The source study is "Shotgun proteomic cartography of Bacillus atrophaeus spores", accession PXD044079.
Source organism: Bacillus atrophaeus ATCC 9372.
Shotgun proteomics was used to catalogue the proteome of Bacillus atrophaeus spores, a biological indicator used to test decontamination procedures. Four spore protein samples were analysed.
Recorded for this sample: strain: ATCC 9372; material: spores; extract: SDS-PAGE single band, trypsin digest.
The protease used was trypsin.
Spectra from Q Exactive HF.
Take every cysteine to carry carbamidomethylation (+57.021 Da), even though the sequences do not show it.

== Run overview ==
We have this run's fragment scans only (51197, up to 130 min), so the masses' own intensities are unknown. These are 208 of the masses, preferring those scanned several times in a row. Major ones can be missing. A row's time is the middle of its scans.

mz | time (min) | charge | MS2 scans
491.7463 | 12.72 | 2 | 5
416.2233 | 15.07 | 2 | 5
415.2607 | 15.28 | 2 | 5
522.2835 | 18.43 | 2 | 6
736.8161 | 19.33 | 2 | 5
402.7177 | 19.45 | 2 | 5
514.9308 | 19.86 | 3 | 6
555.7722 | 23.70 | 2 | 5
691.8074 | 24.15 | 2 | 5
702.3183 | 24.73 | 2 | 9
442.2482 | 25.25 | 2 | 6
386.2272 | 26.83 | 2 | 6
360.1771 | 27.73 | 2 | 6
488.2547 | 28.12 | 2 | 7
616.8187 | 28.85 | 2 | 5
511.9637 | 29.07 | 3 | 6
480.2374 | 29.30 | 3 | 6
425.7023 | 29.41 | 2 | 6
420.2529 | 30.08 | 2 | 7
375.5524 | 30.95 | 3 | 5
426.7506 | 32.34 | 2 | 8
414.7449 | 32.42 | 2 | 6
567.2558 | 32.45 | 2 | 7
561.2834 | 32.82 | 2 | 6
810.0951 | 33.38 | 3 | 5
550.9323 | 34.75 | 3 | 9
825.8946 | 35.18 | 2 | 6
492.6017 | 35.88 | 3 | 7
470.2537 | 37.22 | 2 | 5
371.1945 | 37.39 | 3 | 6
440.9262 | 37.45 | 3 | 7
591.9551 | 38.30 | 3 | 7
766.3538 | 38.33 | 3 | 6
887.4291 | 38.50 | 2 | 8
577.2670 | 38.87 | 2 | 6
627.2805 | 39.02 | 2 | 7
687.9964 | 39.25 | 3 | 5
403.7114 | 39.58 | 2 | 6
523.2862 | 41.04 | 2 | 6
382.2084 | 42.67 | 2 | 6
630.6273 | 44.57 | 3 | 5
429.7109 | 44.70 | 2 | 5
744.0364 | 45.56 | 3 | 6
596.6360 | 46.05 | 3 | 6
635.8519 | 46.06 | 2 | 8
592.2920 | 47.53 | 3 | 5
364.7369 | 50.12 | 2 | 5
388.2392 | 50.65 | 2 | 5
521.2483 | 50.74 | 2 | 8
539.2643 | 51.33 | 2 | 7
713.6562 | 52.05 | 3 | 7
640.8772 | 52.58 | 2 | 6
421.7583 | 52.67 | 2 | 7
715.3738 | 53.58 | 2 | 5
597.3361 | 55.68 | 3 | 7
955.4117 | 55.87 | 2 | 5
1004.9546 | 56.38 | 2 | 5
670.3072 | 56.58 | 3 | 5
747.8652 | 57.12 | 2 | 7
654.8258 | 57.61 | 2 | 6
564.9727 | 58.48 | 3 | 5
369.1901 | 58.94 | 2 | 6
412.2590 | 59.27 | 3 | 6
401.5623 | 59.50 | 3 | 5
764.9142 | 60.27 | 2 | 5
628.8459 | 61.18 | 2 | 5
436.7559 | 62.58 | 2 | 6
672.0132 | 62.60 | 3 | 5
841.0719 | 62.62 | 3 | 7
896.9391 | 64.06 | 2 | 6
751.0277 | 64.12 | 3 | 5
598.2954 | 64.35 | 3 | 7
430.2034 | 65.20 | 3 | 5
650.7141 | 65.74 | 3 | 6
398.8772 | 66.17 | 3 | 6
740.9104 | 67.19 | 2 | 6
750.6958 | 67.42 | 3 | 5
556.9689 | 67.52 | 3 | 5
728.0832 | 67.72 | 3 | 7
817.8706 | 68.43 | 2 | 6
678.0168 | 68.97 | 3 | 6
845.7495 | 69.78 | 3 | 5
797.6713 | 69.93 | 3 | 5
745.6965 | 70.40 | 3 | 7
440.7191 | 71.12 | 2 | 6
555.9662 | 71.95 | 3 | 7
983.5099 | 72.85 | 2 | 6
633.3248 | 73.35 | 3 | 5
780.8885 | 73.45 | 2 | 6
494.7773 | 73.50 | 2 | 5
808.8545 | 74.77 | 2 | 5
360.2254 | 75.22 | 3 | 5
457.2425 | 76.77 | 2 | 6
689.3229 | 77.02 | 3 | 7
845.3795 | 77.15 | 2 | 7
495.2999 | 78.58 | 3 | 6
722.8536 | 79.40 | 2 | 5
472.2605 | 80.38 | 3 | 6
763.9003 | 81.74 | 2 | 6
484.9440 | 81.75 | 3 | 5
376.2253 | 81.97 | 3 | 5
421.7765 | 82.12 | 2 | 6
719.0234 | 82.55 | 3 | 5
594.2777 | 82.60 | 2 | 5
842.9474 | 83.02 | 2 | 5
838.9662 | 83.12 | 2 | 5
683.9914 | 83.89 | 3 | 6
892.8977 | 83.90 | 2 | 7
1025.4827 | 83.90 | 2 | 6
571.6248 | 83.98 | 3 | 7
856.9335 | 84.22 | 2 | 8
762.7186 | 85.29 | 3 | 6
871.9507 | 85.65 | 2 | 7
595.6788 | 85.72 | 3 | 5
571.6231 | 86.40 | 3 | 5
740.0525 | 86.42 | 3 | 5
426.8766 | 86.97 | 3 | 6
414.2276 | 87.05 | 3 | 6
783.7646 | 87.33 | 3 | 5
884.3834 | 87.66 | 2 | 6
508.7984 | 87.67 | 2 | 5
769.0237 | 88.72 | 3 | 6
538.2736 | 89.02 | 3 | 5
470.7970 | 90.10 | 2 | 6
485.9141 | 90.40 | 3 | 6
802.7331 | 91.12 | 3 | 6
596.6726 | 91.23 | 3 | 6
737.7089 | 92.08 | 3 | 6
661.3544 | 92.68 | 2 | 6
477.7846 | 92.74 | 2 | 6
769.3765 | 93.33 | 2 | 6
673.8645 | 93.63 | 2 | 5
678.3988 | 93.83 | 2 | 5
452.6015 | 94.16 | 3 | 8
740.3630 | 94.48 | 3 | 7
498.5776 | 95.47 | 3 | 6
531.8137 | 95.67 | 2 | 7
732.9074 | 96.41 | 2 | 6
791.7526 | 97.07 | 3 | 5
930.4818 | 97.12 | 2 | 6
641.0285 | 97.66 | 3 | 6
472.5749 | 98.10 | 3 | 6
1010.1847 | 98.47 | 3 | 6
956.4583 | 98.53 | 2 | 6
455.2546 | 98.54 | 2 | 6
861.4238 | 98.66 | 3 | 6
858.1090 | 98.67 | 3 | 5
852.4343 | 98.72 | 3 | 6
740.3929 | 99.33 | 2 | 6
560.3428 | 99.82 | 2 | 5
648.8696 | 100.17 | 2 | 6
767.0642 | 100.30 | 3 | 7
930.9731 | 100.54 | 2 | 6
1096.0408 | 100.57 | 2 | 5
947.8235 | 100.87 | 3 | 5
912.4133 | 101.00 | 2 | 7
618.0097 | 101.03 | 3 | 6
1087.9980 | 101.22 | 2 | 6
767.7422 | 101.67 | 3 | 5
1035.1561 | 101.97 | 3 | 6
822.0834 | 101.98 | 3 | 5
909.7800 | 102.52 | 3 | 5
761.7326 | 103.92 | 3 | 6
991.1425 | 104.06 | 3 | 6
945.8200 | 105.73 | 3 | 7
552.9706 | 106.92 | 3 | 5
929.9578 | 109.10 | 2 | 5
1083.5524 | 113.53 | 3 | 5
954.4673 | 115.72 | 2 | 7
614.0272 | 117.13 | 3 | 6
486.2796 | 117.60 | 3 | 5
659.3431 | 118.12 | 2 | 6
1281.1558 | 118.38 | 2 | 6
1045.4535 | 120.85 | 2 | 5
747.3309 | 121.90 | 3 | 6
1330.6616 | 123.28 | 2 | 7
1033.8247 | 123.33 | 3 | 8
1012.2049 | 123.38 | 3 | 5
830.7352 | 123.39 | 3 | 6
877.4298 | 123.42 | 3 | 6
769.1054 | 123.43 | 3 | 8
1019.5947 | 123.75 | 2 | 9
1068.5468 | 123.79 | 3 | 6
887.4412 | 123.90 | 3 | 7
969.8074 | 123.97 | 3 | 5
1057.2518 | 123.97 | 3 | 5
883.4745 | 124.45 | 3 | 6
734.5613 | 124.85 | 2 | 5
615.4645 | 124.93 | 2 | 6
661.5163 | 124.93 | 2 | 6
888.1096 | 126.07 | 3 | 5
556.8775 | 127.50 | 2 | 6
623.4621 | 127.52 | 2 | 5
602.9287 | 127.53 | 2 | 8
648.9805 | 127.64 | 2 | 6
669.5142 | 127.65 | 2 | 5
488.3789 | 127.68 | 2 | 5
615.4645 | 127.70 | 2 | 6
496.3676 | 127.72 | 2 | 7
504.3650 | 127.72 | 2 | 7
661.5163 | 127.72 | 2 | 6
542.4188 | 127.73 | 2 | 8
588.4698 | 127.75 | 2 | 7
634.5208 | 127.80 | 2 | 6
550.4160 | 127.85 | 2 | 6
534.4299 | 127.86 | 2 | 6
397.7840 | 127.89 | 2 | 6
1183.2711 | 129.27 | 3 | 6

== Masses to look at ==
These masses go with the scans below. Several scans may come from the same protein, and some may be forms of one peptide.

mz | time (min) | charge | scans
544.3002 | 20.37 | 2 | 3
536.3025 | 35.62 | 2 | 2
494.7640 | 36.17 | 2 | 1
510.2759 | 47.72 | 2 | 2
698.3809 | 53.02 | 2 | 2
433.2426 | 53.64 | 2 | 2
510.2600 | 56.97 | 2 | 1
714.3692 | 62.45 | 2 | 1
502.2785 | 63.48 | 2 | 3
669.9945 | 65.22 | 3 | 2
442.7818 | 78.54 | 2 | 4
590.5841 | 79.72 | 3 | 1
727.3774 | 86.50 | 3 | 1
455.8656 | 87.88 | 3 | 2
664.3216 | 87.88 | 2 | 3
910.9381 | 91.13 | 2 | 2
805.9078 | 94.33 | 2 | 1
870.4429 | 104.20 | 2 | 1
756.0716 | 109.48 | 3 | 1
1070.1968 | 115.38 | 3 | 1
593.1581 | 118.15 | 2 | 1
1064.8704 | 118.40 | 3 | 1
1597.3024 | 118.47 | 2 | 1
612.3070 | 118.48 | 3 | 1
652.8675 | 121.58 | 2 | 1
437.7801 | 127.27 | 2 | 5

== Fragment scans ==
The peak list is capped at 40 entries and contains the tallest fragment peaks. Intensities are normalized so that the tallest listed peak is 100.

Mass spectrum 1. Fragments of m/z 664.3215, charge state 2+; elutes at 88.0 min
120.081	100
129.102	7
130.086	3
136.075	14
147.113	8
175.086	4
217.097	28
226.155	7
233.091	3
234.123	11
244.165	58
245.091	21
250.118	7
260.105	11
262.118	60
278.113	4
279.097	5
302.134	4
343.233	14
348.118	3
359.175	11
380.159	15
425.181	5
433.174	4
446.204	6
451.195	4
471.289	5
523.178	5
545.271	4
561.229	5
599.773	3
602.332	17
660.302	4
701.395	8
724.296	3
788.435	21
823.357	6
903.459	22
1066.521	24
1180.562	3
Top hit: FNYDSVMQVPK (0.99)
From: Large ribosomal subunit protein uL5 (rplE, A0ABM5M3M0)
Explained peaks: 147.113: y1 | 244.165: y2 | 343.233: y3 | 471.289: y4 | 602.332: y5 | 701.395: y6 | 788.435: y7 | 903.459: y8 | 1066.521: y9 | 1180.562: y10 | 262.118: b2 | 425.181: b3 | 129.102: y1-H2O | 130.086: y1-NH3 | 226.155: y2-H2O | 245.091: b2-NH3 | 523.178: b4-NH3 | 234.123: a2 | 250.118: internal-NY-CO | 260.105: internal-MQ | 278.113: internal-NY | 279.097: internal-YD | 302.134: internal-DSV | 359.175: internal-VMQ | 433.174: internal-DSVM | 446.204: internal-SVMQ | 120.081: imm F | 136.075: imm Y

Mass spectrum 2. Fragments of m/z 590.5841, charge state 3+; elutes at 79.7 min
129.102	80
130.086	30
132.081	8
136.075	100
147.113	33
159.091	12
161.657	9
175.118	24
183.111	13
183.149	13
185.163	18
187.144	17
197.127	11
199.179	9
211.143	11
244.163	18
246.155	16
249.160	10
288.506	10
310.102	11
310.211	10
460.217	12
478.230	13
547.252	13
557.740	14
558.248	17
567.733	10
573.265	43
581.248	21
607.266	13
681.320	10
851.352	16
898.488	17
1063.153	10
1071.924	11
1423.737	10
Top hit: no peptide assigned

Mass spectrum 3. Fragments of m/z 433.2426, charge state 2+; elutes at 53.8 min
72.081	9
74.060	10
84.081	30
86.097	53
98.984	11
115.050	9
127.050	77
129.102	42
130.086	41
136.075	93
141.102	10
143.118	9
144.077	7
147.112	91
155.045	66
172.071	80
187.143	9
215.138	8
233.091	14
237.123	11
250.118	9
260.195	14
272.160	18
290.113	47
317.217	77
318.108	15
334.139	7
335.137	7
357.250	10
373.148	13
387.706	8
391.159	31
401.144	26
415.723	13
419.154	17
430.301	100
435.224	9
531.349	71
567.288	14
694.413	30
Top hit: GNYTLGIK (0.99)
From: Large ribosomal subunit protein uL5 (rplE, A0ABM5M3M0)
Explained peaks: 147.112: y1 | 260.195: y2 | 317.217: y3 | 430.301: y4 | 531.349: y5 | 694.413: y6 | 172.071: b2 | 335.137: b3 | 129.102: y1-H2O | 130.086: y1-NH3 | 155.045: b2-NH3 | 318.108: b3-NH3 | 419.154: b4-NH3 | 144.077: a2 | 187.143: internal-TL-CO | 215.138: internal-TL | 272.160: internal-TLG | 435.224: internal-YTLG | 74.060: imm T | 84.081: imm K-NH3 | 86.097: imm L/I | 136.075: imm Y

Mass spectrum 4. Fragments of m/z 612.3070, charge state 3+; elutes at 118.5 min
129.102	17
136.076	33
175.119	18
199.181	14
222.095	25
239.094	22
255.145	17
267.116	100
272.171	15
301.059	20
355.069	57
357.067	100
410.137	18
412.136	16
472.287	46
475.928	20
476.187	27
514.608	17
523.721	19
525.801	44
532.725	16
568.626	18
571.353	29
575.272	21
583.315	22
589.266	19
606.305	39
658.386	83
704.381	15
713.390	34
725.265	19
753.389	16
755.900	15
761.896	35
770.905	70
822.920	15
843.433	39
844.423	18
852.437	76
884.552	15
Top hit: MYDFLDKLISVSLPR with a calcium ion in place of two protons (+37.947 Da) (unlocalised) (0.90)
From: Large ribosomal subunit protein uL5 (rplE, A0ABM5M3M0)
Explained peaks: 175.119: y1 | 272.171: y2 | 472.287: y4 | 571.353: y5 | 658.386: y6 | 884.552: y8 | 583.315: y10^2+ | 713.390: y12^2+ | 475.928: y12^3+ | 770.905: y13^2+ | 852.437: y14^2+ | 568.626: y14^3+ | 410.137: b3 | 476.187: b7^2+ | 532.725: b8^2+ | 589.266: b9^2+ | 255.145: y2-NH3 | 704.381: y12-H2O^2+ | 761.896: y13-H2O^2+ | 843.433: y14-H2O^2+ | 523.721: b8-H2O^2+ | 267.116: a2 | 606.305: prec-H2O^3+ | 136.076: imm Y

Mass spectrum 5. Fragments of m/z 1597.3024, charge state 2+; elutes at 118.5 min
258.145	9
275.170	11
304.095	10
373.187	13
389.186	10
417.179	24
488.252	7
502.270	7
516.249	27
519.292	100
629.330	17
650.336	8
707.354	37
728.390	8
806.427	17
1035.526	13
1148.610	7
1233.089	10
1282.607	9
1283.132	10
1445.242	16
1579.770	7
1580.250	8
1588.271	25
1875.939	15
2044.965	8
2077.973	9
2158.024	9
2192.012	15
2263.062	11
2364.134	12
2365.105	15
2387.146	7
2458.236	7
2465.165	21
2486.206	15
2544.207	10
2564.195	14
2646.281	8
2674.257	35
Top hit: GMDIVIVTTANSDEEARELLTQVGMPFQK with an M+1 precursor (0.99)
From: Large ribosomal subunit protein uL5 (rplE, A0ABM5M3M0)
Explained peaks: 275.170: y2 | 519.292: y4 | 650.336: y5 | 707.354: y6 | 806.427: y7 | 1035.526: y9 | 1148.610: y10 | 1875.939: y16 | 2077.973: y18 | 2192.012: y19 | 2263.062: y20 | 2364.134: y21 | 2465.165: y22 | 1233.089: y22^2+ | 1282.607: y23^2+ | 1445.242: y26^2+ | 304.095: b3 | 417.179: b4 | 516.249: b5 | 629.330: b6 | 728.390: b7 | 2044.965: b19 | 2158.024: b20 | 2387.146: b22 | 2486.206: b23 | 2674.257: b25 | 258.145: y2-NH3 | 502.270: y4-NH3 | 389.186: a4 | 488.252: a5 | 2458.236: a23 | 2646.281: a25 | 1588.271: prec-NH3^2+ | 373.187: internal-PFQ

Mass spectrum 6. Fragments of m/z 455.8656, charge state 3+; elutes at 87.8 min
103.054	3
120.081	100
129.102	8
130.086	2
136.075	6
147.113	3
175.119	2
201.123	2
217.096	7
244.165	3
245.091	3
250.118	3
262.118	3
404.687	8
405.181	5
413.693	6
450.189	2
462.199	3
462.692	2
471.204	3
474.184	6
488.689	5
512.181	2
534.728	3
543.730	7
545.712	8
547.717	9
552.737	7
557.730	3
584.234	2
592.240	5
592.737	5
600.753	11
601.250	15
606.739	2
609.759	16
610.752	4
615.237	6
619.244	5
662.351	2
Against scan 1, this peptide measures about 37.95 Da heavier. The peaks in common include scan 1's b2, y1 and y2.
Top hit: FNYDSVMQVPK + a calcium ion in place of two protons (+37.947 Da) (site open) (0.90)
From: Large ribosomal subunit protein uL5 (rplE, A0ABM5M3M0)
Explained peaks: 147.113: y1 | 244.165: y2 | 471.204: y8^2+ | 552.737: y9^2+ | 609.759: y10^2+ | 262.118: b2 | 129.102: y1-H2O | 130.086: y1-NH3 | 462.199: y8-H2O^2+ | 462.692: y8-NH3^2+ | 543.730: y9-H2O^2+ | 600.753: y10-H2O^2+ | 601.250: y10-NH3^2+ | 245.091: b2-NH3 | 450.189: prec-NH3^3+ | 120.081: imm F | 136.075: imm Y

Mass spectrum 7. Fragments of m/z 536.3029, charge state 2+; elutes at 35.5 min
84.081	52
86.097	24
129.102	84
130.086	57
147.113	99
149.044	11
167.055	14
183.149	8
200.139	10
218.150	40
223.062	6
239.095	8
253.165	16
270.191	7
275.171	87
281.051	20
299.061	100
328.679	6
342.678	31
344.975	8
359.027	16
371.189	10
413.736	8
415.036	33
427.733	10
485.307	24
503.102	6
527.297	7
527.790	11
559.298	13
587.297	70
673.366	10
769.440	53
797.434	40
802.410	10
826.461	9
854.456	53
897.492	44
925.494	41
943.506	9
Top hit: LREGMPIGAK (0.99)
From: Large ribosomal subunit protein uL5 (rplE, A0ABM5M3M0)
Explained peaks: 147.113: y1 | 218.150: y2 | 275.171: y3 | 485.307: y5 | 673.366: y7 | 802.410: y8 | 270.191: b2 | 587.297: b5 | 342.678: b6^2+ | 797.434: b7 | 854.456: b8 | 427.733: b8^2+ | 925.494: b9 | 129.102: y1-H2O | 130.086: y1-NH3 | 200.139: y2-H2O | 328.679: y7-NH3^2+ | 253.165: b2-NH3 | 559.298: a5 | 769.440: a7 | 826.461: a8 | 897.492: a9 | 527.297: prec-H2O^2+ | 527.790: prec-NH3^2+ | 84.081: imm K-NH3 | 86.097: imm L/I

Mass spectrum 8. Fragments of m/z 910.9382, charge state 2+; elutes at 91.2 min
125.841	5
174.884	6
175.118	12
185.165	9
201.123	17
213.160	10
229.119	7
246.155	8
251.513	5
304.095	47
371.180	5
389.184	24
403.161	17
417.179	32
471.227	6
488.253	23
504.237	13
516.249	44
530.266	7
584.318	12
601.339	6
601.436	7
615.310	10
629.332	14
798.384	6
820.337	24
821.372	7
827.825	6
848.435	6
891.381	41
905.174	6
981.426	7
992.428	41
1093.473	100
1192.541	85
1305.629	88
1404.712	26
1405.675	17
Top hit: GMDIVIVTTANSDEEAR (0.99)
From: Large ribosomal subunit protein uL5 (rplE, A0ABM5M3M0)
Explained peaks: 175.118: y1 | 246.155: y2 | 504.237: y4 | 820.337: y7 | 891.381: y8 | 992.428: y9 | 1093.473: y10 | 1192.541: y11 | 1305.629: y12 | 1404.712: y13 | 304.095: b3 | 417.179: b4 | 516.249: b5 | 629.332: b6 | 389.184: a4 | 488.253: a5 | 601.339: a6 | 185.165: internal-IV-CO | 201.123: internal-VT | 213.160: internal-IV | 229.119: internal-DI

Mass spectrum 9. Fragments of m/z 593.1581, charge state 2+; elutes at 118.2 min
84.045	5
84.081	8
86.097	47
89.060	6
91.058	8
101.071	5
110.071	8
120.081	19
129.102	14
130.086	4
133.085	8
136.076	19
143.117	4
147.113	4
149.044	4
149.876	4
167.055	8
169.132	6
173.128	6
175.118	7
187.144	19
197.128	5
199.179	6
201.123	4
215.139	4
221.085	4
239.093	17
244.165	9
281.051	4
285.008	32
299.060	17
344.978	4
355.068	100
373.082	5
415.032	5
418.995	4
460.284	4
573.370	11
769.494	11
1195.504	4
Top hit: not identified

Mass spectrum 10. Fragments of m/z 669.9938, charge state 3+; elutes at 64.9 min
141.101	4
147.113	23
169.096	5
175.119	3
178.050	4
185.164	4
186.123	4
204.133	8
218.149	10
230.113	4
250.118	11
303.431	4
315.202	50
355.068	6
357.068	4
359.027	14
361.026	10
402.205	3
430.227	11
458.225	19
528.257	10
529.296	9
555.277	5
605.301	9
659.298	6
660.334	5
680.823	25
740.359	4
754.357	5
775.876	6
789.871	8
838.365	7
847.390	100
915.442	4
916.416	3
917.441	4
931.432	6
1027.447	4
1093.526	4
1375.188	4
Top hit: FADRRPGDIATCFADPAK (0.90)
From: UDP-glucose 4-epimerase (BATR1942_17395, A0ABM5M313)
Explained peaks: 147.113: y1 | 218.149: y2 | 315.202: y3 | 430.227: y4 | 1093.526: y10 | 915.442: b8 | 458.225: b8^2+ | 680.823: b12^2+ | 754.357: b13^2+ | 789.871: b14^2+ | 847.390: b15^2+ | 931.432: b17^2+ | 141.101: internal-PA-CO | 169.096: internal-PA | 555.277: internal-PGDIAT

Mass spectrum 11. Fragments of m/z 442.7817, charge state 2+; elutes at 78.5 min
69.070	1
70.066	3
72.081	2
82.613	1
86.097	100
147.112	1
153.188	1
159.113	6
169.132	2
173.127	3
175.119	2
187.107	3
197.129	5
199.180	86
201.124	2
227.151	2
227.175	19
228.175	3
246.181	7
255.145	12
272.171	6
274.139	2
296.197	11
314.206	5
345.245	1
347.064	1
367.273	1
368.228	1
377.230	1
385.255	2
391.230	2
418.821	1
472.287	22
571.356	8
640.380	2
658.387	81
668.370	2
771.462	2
Compared with scan 4, the neutral mass is about 950.35 Da lighter. Shared peaks include that scan's y1, y2, y4, y5 and y6.
Top hit: LISVSLPR (0.99)
From: Large ribosomal subunit protein uL5 (rplE, A0ABM5M3M0)
Explained peaks: 175.119: y1 | 272.171: y2 | 385.255: y3 | 472.287: y4 | 571.356: y5 | 658.387: y6 | 227.175: b2 | 314.206: b3 | 255.145: y2-NH3 | 368.228: y3-NH3 | 640.380: y6-H2O | 377.230: y7-H2O^2+ | 296.197: b3-H2O | 199.180: a2 | 159.113: internal-SV-CO | 173.127: internal-IS-CO | 187.107: internal-SV | 201.124: internal-IS | 274.139: internal-SVS | 70.066: imm P | 72.081: imm V | 86.097: imm L/I

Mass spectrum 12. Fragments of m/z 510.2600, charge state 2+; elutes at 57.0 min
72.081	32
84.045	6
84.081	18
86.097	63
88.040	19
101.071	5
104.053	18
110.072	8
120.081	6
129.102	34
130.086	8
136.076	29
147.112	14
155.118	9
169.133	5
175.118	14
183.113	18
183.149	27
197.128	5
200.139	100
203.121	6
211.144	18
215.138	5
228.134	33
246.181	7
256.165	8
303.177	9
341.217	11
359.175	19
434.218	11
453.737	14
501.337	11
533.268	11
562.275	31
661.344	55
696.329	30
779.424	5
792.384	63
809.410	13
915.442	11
Top hit: NLMVQMQR (0.99)
From: Alpha/beta hydrolase fold protein (BATR1942_08180, A0ABN3ZEI0)
Explained peaks: 175.118: y1 | 303.177: y2 | 434.218: y3 | 562.275: y4 | 661.344: y5 | 792.384: y6 | 228.134: b2 | 359.175: b3 | 200.139: a2 | 72.081: imm V | 84.045: imm Q-NH3 | 86.097: imm L/I | 101.071: imm Q | 104.053: imm M

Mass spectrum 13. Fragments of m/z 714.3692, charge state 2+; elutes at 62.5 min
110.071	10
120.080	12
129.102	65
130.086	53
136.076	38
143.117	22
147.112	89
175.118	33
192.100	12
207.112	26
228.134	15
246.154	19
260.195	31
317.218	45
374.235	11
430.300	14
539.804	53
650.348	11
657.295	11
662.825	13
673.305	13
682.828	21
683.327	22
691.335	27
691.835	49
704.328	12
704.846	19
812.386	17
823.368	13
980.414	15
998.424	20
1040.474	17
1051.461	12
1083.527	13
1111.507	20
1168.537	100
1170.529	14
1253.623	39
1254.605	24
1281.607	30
Compared with scan 3, this peptide measures about 562.25 Da heavier. Shared peaks include scan 3's y1, y2, y3 and y4.
Top hit: SFDGRGNYTLGIK (0.90)
From: Large ribosomal subunit protein uL5 (rplE, A0ABM5M3M0)
Explained peaks: 147.112: y1 | 260.195: y2 | 317.218: y3 | 430.300: y4 | 539.804: y10^2+ | 998.424: b9 | 1111.507: b10 | 1168.537: b11 | 1281.607: b12 | 129.102: y1-H2O | 130.086: y1-NH3 | 980.414: b9-H2O | 207.112: a2 | 1253.623: a12 | 120.080: imm F | 136.076: imm Y

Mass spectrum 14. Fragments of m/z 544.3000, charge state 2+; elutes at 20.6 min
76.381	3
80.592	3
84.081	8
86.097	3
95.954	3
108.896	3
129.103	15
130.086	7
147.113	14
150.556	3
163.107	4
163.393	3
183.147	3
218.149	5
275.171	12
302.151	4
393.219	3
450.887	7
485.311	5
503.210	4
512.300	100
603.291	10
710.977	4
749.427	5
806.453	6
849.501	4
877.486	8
Relative to scan 7, the neutral mass is about 15.99 Da heavier. Shared peaks include scan 7's y1, y2, y3 and y5. Moved by the same mass: scan 7's b5 to 603.291.
Top hit: LREGM(ox)PIGAK (0.90)
From: Large ribosomal subunit protein uL5 (rplE, A0ABM5M3M0)
Explained peaks: 147.113: y1 | 218.149: y2 | 275.171: y3 | 485.311: y5 | 603.291: b5 | 302.151: b5^2+ | 129.103: y1-H2O | 130.086: y1-NH3 | 749.427: b7-CH4SO | 806.453: b8-CH4SO | 877.486: b9-CH4SO | 512.300: prec-CH4SO^2+ | 84.081: imm K-NH3 | 86.097: imm L/I

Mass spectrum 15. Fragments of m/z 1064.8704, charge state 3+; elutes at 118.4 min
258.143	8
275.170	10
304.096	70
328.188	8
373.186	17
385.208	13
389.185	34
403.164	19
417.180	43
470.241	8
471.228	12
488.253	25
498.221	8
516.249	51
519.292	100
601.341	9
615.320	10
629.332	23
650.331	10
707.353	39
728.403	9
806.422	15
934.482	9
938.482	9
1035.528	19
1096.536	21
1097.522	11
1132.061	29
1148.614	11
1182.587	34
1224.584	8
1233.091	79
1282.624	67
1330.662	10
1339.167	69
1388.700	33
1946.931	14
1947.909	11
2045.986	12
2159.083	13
Against scan 8, this peptide measures about 1371.73 Da heavier. Recurring here: scan 8's b3, b4, b5 and b6.
Top hit: GMDIVIVTTANSDEEARELLTQVGMPFQK (0.99)
From: Large ribosomal subunit protein uL5 (rplE, A0ABM5M3M0)
Explained peaks: 275.170: y2 | 519.292: y4 | 650.331: y5 | 707.353: y6 | 806.422: y7 | 934.482: y8 | 1035.528: y9 | 1148.614: y10 | 938.482: y16^2+ | 1096.536: y19^2+ | 1132.061: y20^2+ | 1182.587: y21^2+ | 1233.091: y22^2+ | 1282.624: y23^2+ | 1339.167: y24^2+ | 1388.700: y25^2+ | 304.096: b3 | 417.180: b4 | 516.249: b5 | 629.332: b6 | 728.403: b7 | 258.143: y2-NH3 | 1224.584: y22-NH3^2+ | 1330.662: y24-NH3^2+ | 389.185: a4 | 488.253: a5 | 601.341: a6 | 328.188: internal-DIV | 373.186: internal-PFQ

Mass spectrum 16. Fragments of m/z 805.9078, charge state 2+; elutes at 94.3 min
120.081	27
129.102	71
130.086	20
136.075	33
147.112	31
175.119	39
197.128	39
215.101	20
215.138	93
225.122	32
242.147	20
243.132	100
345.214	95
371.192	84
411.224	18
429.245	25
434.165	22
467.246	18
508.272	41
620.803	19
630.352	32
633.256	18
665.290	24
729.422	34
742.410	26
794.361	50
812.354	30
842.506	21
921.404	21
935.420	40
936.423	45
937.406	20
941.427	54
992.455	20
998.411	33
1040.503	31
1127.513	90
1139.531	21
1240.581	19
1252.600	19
Top hit: LEQLSVFGNDYPTK (0.99)
From: UDP-glucose 4-epimerase (BATR1942_17395, A0ABM5M313)
Explained peaks: 147.112: y1 | 345.214: y3 | 508.272: y4 | 794.361: y7 | 941.427: y8 | 1040.503: y9 | 1127.513: y10 | 620.803: y11^2+ | 243.132: b2 | 371.192: b3 | 129.102: y1-H2O | 130.086: y1-NH3 | 225.122: b2-H2O | 467.246: b4-NH3 | 215.138: a2 | 242.147: internal-QL | 434.165: internal-FGND | 120.081: imm F | 136.075: imm Y

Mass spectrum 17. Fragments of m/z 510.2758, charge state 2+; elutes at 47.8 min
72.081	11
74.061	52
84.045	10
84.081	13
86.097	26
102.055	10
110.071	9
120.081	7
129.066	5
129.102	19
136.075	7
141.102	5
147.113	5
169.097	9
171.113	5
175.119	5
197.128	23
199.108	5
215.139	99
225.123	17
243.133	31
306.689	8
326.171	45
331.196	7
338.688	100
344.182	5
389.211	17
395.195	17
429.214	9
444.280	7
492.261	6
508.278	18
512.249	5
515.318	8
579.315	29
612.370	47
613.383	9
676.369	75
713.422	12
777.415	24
Top hit: EITPALM(ox)TK (0.99)
From: Large ribosomal subunit protein uL5 (rplE, A0ABM5M3M0)
Explained peaks: 147.113: y1 | 395.195: y3 | 508.278: y4 | 579.315: y5 | 676.369: y6 | 338.688: y6^2+ | 777.415: y7 | 389.211: y7^2+ | 243.133: b2 | 344.182: b3 | 129.102: y1-H2O | 331.196: y3-CH4SO | 444.280: y4-CH4SO | 515.318: y5-CH4SO | 612.370: y6-CH4SO | 306.689: y6-CH4SO^2+ | 713.422: y7-CH4SO | 225.123: b2-H2O | 326.171: b3-H2O | 102.055: a1 | 215.139: a2 | 141.102: internal-PA-CO | 169.097: internal-PA | 171.113: internal-TP-CO | 199.108: internal-TP | 429.214: internal-PALM(ox) | 74.061: imm T | 84.045: imm E-H2O | 84.081: imm K-NH3 | 86.097: imm L/I

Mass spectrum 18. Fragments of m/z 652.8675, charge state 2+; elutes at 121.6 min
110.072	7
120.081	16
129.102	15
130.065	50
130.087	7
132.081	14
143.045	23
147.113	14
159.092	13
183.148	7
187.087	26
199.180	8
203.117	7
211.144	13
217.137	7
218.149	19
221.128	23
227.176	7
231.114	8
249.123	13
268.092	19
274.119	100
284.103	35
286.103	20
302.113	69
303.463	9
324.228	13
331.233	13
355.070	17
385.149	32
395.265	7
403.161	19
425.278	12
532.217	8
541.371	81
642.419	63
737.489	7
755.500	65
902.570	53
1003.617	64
Top hit: DWTFLTPLLAK (0.99)
From: Alpha/beta hydrolase fold protein (BATR1942_08180, A0ABN3ZEI0)
Explained peaks: 147.113: y1 | 218.149: y2 | 331.233: y3 | 541.371: y5 | 642.419: y6 | 755.500: y7 | 902.570: y8 | 1003.617: y9 | 302.113: b2 | 403.161: b3 | 129.102: y1-H2O | 130.087: y1-NH3 | 737.489: y7-H2O | 284.103: b2-H2O | 385.149: b3-H2O | 532.217: b4-H2O | 274.119: a2 | 183.148: internal-PL-CO | 199.180: internal-LL-CO | 211.144: internal-PL | 221.128: internal-TF-CO | 227.176: internal-LL | 231.114: internal-TF-H2O | 249.123: internal-TF | 324.228: internal-PLL | 395.265: internal-PLLA | 425.278: internal-LTPL | 120.081: imm F | 159.092: imm W

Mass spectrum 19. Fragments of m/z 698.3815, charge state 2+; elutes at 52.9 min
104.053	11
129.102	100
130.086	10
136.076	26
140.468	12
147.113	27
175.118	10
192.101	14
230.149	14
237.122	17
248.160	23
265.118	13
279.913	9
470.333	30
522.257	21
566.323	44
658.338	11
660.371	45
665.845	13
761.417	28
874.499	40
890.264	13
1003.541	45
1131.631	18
Top hit: YTKEITPALMTK (0.99)
From: Large ribosomal subunit protein uL5 (rplE, A0ABM5M3M0)
Explained peaks: 147.113: y1 | 248.160: y2 | 660.371: y6 | 761.417: y7 | 874.499: y8 | 1003.541: y9 | 1131.631: y10 | 566.323: y10^2+ | 265.118: b2 | 522.257: b4 | 129.102: y1-H2O | 130.086: y1-NH3 | 230.149: y2-H2O | 237.122: a2 | 104.053: imm M | 136.076: imm Y

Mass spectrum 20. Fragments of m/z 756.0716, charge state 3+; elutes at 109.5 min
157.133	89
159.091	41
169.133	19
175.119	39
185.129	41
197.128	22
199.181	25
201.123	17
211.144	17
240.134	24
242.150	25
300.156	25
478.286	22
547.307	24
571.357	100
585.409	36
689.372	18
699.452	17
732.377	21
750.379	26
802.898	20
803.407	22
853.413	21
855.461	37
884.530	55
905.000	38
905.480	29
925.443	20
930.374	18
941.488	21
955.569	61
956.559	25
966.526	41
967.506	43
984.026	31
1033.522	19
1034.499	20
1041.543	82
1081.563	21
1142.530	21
Top hit: AIDSAVEELTFIAGQKPVVTR plus a sodium ion in place of a proton (+21.982 Da), site not determined (0.40)
From: Large ribosomal subunit protein uL5 (rplE, A0ABM5M3M0), if the peptide is right
Explained peaks: 175.119: y1 | 571.357: y5 | 699.452: y6 | 884.530: y8 | 955.569: y9 | 478.286: y9^2+ | 855.461: y15^2+ | 905.000: y16^2+ | 984.026: y18^2+ | 1041.543: y19^2+ | 185.129: b2 | 300.156: b3 | 157.133: a2 | 169.133: internal-PV-CO | 197.128: internal-PV | 201.123: internal-VT | 242.150: internal-IAG

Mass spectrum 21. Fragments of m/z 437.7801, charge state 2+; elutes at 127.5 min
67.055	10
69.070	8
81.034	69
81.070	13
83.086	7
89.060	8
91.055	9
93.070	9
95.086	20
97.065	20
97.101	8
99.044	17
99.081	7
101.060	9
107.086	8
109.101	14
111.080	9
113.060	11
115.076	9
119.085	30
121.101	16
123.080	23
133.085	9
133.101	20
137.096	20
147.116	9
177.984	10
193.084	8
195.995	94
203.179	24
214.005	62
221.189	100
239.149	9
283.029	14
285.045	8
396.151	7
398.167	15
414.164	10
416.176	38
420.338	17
Top hit: unidentified

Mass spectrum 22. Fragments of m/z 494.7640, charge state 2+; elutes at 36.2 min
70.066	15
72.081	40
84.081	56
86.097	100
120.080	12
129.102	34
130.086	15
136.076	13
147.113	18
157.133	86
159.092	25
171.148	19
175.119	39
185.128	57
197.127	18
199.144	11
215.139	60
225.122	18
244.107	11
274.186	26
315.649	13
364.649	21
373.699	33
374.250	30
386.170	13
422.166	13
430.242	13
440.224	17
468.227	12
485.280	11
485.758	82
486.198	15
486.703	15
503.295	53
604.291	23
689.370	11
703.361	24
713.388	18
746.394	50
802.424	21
Top hit: ELGWEAKR (0.99)
From: UDP-glucose 4-epimerase (BATR1942_17395, A0ABM5M313)
Explained peaks: 175.119: y1 | 374.250: y3 | 503.295: y4 | 689.370: y5 | 746.394: y6 | 373.699: y6^2+ | 430.242: y7^2+ | 485.280: y4-H2O | 225.122: b2-H2O | 468.227: b4-H2O | 215.139: a2 | 485.758: prec-H2O^2+ | 244.107: internal-GW | 84.081: imm K-NH3 | 86.097: imm L/I | 159.092: imm W

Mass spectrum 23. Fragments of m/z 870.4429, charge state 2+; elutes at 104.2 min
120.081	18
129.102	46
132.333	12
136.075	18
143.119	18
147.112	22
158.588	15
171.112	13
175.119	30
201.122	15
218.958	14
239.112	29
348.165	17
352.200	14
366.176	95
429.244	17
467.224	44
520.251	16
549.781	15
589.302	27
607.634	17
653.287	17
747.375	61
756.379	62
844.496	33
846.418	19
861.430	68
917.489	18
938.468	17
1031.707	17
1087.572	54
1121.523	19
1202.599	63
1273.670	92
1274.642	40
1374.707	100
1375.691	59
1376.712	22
Top hit: DLHTADNEWSVALLR (0.99)
From: UDP-glucose 4-epimerase (BATR1942_17395, A0ABM5M313)
Explained peaks: 175.119: y1 | 844.496: y7 | 1087.572: y9 | 1202.599: y10 | 1273.670: y11 | 1374.707: y12 | 756.379: y13^2+ | 366.176: b3 | 467.224: b4 | 653.287: b6 | 747.375: y13-H2O^2+ | 348.165: b3-H2O | 520.251: b5-H2O | 201.122: a2 | 861.430: prec-H2O^2+ | 143.119: internal-VA-CO | 171.112: internal-VA | 239.112: internal-HT

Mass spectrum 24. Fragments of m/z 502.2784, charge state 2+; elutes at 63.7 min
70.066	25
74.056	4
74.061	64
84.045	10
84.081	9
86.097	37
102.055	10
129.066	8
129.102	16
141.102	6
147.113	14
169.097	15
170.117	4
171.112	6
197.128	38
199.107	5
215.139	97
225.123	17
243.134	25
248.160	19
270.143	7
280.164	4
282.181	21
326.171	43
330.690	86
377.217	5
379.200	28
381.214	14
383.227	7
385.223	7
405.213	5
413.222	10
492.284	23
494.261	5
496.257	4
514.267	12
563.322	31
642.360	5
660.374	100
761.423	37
Against scan 17, the neutral mass is about 15.99 Da lighter. The peaks in common include that scan's b2 and y1. Moved by the same mass, divided by the ion's charge: scan 17's y3 to 379.200, y4 to 492.284, y5 to 563.322, y6 to 660.374, y6^2+ to 330.690.
Top hit: EITPALMTK (0.99)
From: Large ribosomal subunit protein uL5 (rplE, A0ABM5M3M0)
Explained peaks: 147.113: y1 | 248.160: y2 | 379.200: y3 | 492.284: y4 | 563.322: y5 | 660.374: y6 | 330.690: y6^2+ | 761.423: y7 | 381.214: y7^2+ | 243.134: b2 | 129.102: y1-H2O | 642.360: y6-H2O | 225.123: b2-H2O | 326.171: b3-H2O | 494.261: b5-H2O | 102.055: a1 | 215.139: a2 | 141.102: internal-PA-CO | 169.097: internal-PA | 171.112: internal-TP-CO | 199.107: internal-TP | 270.143: internal-TPA | 282.181: internal-PAL | 383.227: internal-ITPA | 413.222: internal-PALM | 514.267: internal-PALMT | 70.066: imm P | 74.061: imm T | 84.045: imm E-H2O | 84.081: imm K-NH3 | 86.097: imm L/I

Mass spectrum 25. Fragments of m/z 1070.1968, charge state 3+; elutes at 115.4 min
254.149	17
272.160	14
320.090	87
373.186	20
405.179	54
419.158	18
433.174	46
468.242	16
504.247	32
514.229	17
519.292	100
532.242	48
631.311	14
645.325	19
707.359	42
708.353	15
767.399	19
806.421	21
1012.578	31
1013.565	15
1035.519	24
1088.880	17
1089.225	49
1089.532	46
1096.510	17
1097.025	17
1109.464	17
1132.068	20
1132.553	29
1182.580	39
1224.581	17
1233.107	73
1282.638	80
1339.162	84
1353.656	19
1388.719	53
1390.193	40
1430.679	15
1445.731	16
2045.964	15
Relative to scan 15, the neutral mass is about 15.98 Da heavier. Shared peaks include that scan's y7, y9, y20^2+, y21^2+, y22^2+, y23^2+, y24^2+ and y25^2+. Moved by the same mass: scan 15's b5 to 532.242, b6 to 645.325.
Top hit: GM(ox)DIVIVTTANSDEEARELLTQVGMPFQK (0.90)
From: Large ribosomal subunit protein uL5 (rplE, A0ABM5M3M0)
Explained peaks: 519.292: y4 | 707.359: y6 | 806.421: y7 | 1035.519: y9 | 1132.068: y20^2+ | 1182.580: y21^2+ | 1233.107: y22^2+ | 1282.638: y23^2+ | 1339.162: y24^2+ | 1388.719: y25^2+ | 320.090: b3 | 433.174: b4 | 532.242: b5 | 645.325: b6 | 1224.581: y22-NH3^2+ | 468.242: b5-CH4SO | 514.229: b5-H2O | 405.179: a4 | 504.247: a5 | 373.186: internal-PFQ

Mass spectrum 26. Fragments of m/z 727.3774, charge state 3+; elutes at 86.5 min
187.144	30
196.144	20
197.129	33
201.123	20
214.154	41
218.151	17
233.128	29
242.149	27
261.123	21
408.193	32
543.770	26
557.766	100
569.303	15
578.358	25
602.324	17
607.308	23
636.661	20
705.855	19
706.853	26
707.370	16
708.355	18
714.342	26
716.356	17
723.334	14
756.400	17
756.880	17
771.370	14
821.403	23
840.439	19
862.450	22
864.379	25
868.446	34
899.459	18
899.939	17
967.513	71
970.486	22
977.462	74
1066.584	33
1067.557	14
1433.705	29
Top hit: DGTGVRDYIHVVDLAEGHVK (0.90)
From: UDP-glucose 4-epimerase (BATR1942_17395, A0ABM5M313)
Explained peaks: 569.303: y5 | 868.446: y8 | 967.513: y9 | 1066.584: y10 | 602.324: y11^2+ | 864.379: b8 | 977.462: b9 | 557.766: b10^2+ | 607.308: b11^2+ | 714.342: b13^2+

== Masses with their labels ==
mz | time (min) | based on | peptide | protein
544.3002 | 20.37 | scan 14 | LREGM(ox)PIGAK | rplE
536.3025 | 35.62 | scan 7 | LREGMPIGAK | rplE
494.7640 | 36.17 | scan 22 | ELGWEAKR | UDP-glucose 4-epimerase (A0ABM5M313)
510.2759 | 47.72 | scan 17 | EITPALM(ox)TK | rplE
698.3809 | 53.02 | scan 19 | YTKEITPALMTK | rplE
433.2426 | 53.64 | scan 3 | GNYTLGIK | rplE
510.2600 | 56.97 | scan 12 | NLMVQMQR | Alpha/beta hydrolase fold protein (A0ABN3ZEI0)
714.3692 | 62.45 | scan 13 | SFDGRGNYTLGIK | rplE
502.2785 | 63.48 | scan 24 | EITPALMTK | rplE
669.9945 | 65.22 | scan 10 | FADRRPGDIATCFADPAK | UDP-glucose 4-epimerase (A0ABM5M313)
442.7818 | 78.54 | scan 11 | LISVSLPR | rplE
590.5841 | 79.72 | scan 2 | no label | -
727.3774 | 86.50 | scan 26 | DGTGVRDYIHVVDLAEGHVK | UDP-glucose 4-epimerase (A0ABM5M313)
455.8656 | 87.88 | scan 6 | FNYDSVMQVPK and a calcium ion in place of two protons (+37.947 Da), position not fixed by the fragments | rplE
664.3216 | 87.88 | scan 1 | FNYDSVMQVPK | rplE
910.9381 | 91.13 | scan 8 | GMDIVIVTTANSDEEAR | rplE
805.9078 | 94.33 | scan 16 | LEQLSVFGNDYPTK | UDP-glucose 4-epimerase (A0ABM5M313)
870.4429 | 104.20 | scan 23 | DLHTADNEWSVALLR | UDP-glucose 4-epimerase (A0ABM5M313)
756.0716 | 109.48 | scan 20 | AIDSAVEELTFIAGQKPVVTR plus a sodium ion in place of a proton (+21.982 Da), site not determined (only a guess) | rplE, if the peptide is right
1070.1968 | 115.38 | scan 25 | GM(ox)DIVIVTTANSDEEARELLTQVGMPFQK | rplE
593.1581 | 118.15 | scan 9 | no label | -
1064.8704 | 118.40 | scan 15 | GMDIVIVTTANSDEEARELLTQVGMPFQK | rplE
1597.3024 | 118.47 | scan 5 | GMDIVIVTTANSDEEARELLTQVGMPFQK with an M+1 precursor | rplE
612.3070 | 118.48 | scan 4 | MYDFLDKLISVSLPR plus a calcium ion in place of two protons (+37.947 Da), site not determined | rplE
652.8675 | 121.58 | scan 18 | DWTFLTPLLAK | Alpha/beta hydrolase fold protein (A0ABN3ZEI0)
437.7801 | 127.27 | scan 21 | no label | -

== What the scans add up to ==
- Scans 1, 3, 4, 5, 6, 7, 8, 11, 13, 14, 15, 17, 19, 24 and 25: 10 peptides of Large ribosomal subunit protein uL5 (rplE, A0ABM5M3M0). These scans cover residues 8-30, 79-88, 96-110, 121-133 and 151-179 of its 179 residues. Scan 20 may belong here too.
- Scans 10, 16, 22, 23 and 26: 5 peptides of UDP-glucose 4-epimerase (BATR1942_17395, A0ABM5M313). These scans cover residues 161-175, 211-244, 287-304 and 308-315 of its 340 residues.
- Scans 12 and 18: 2 peptides of Alpha/beta hydrolase fold protein (BATR1942_08180, A0ABN3ZEI0). These scans cover residues 26-36 and 155-162 of its 249 residues.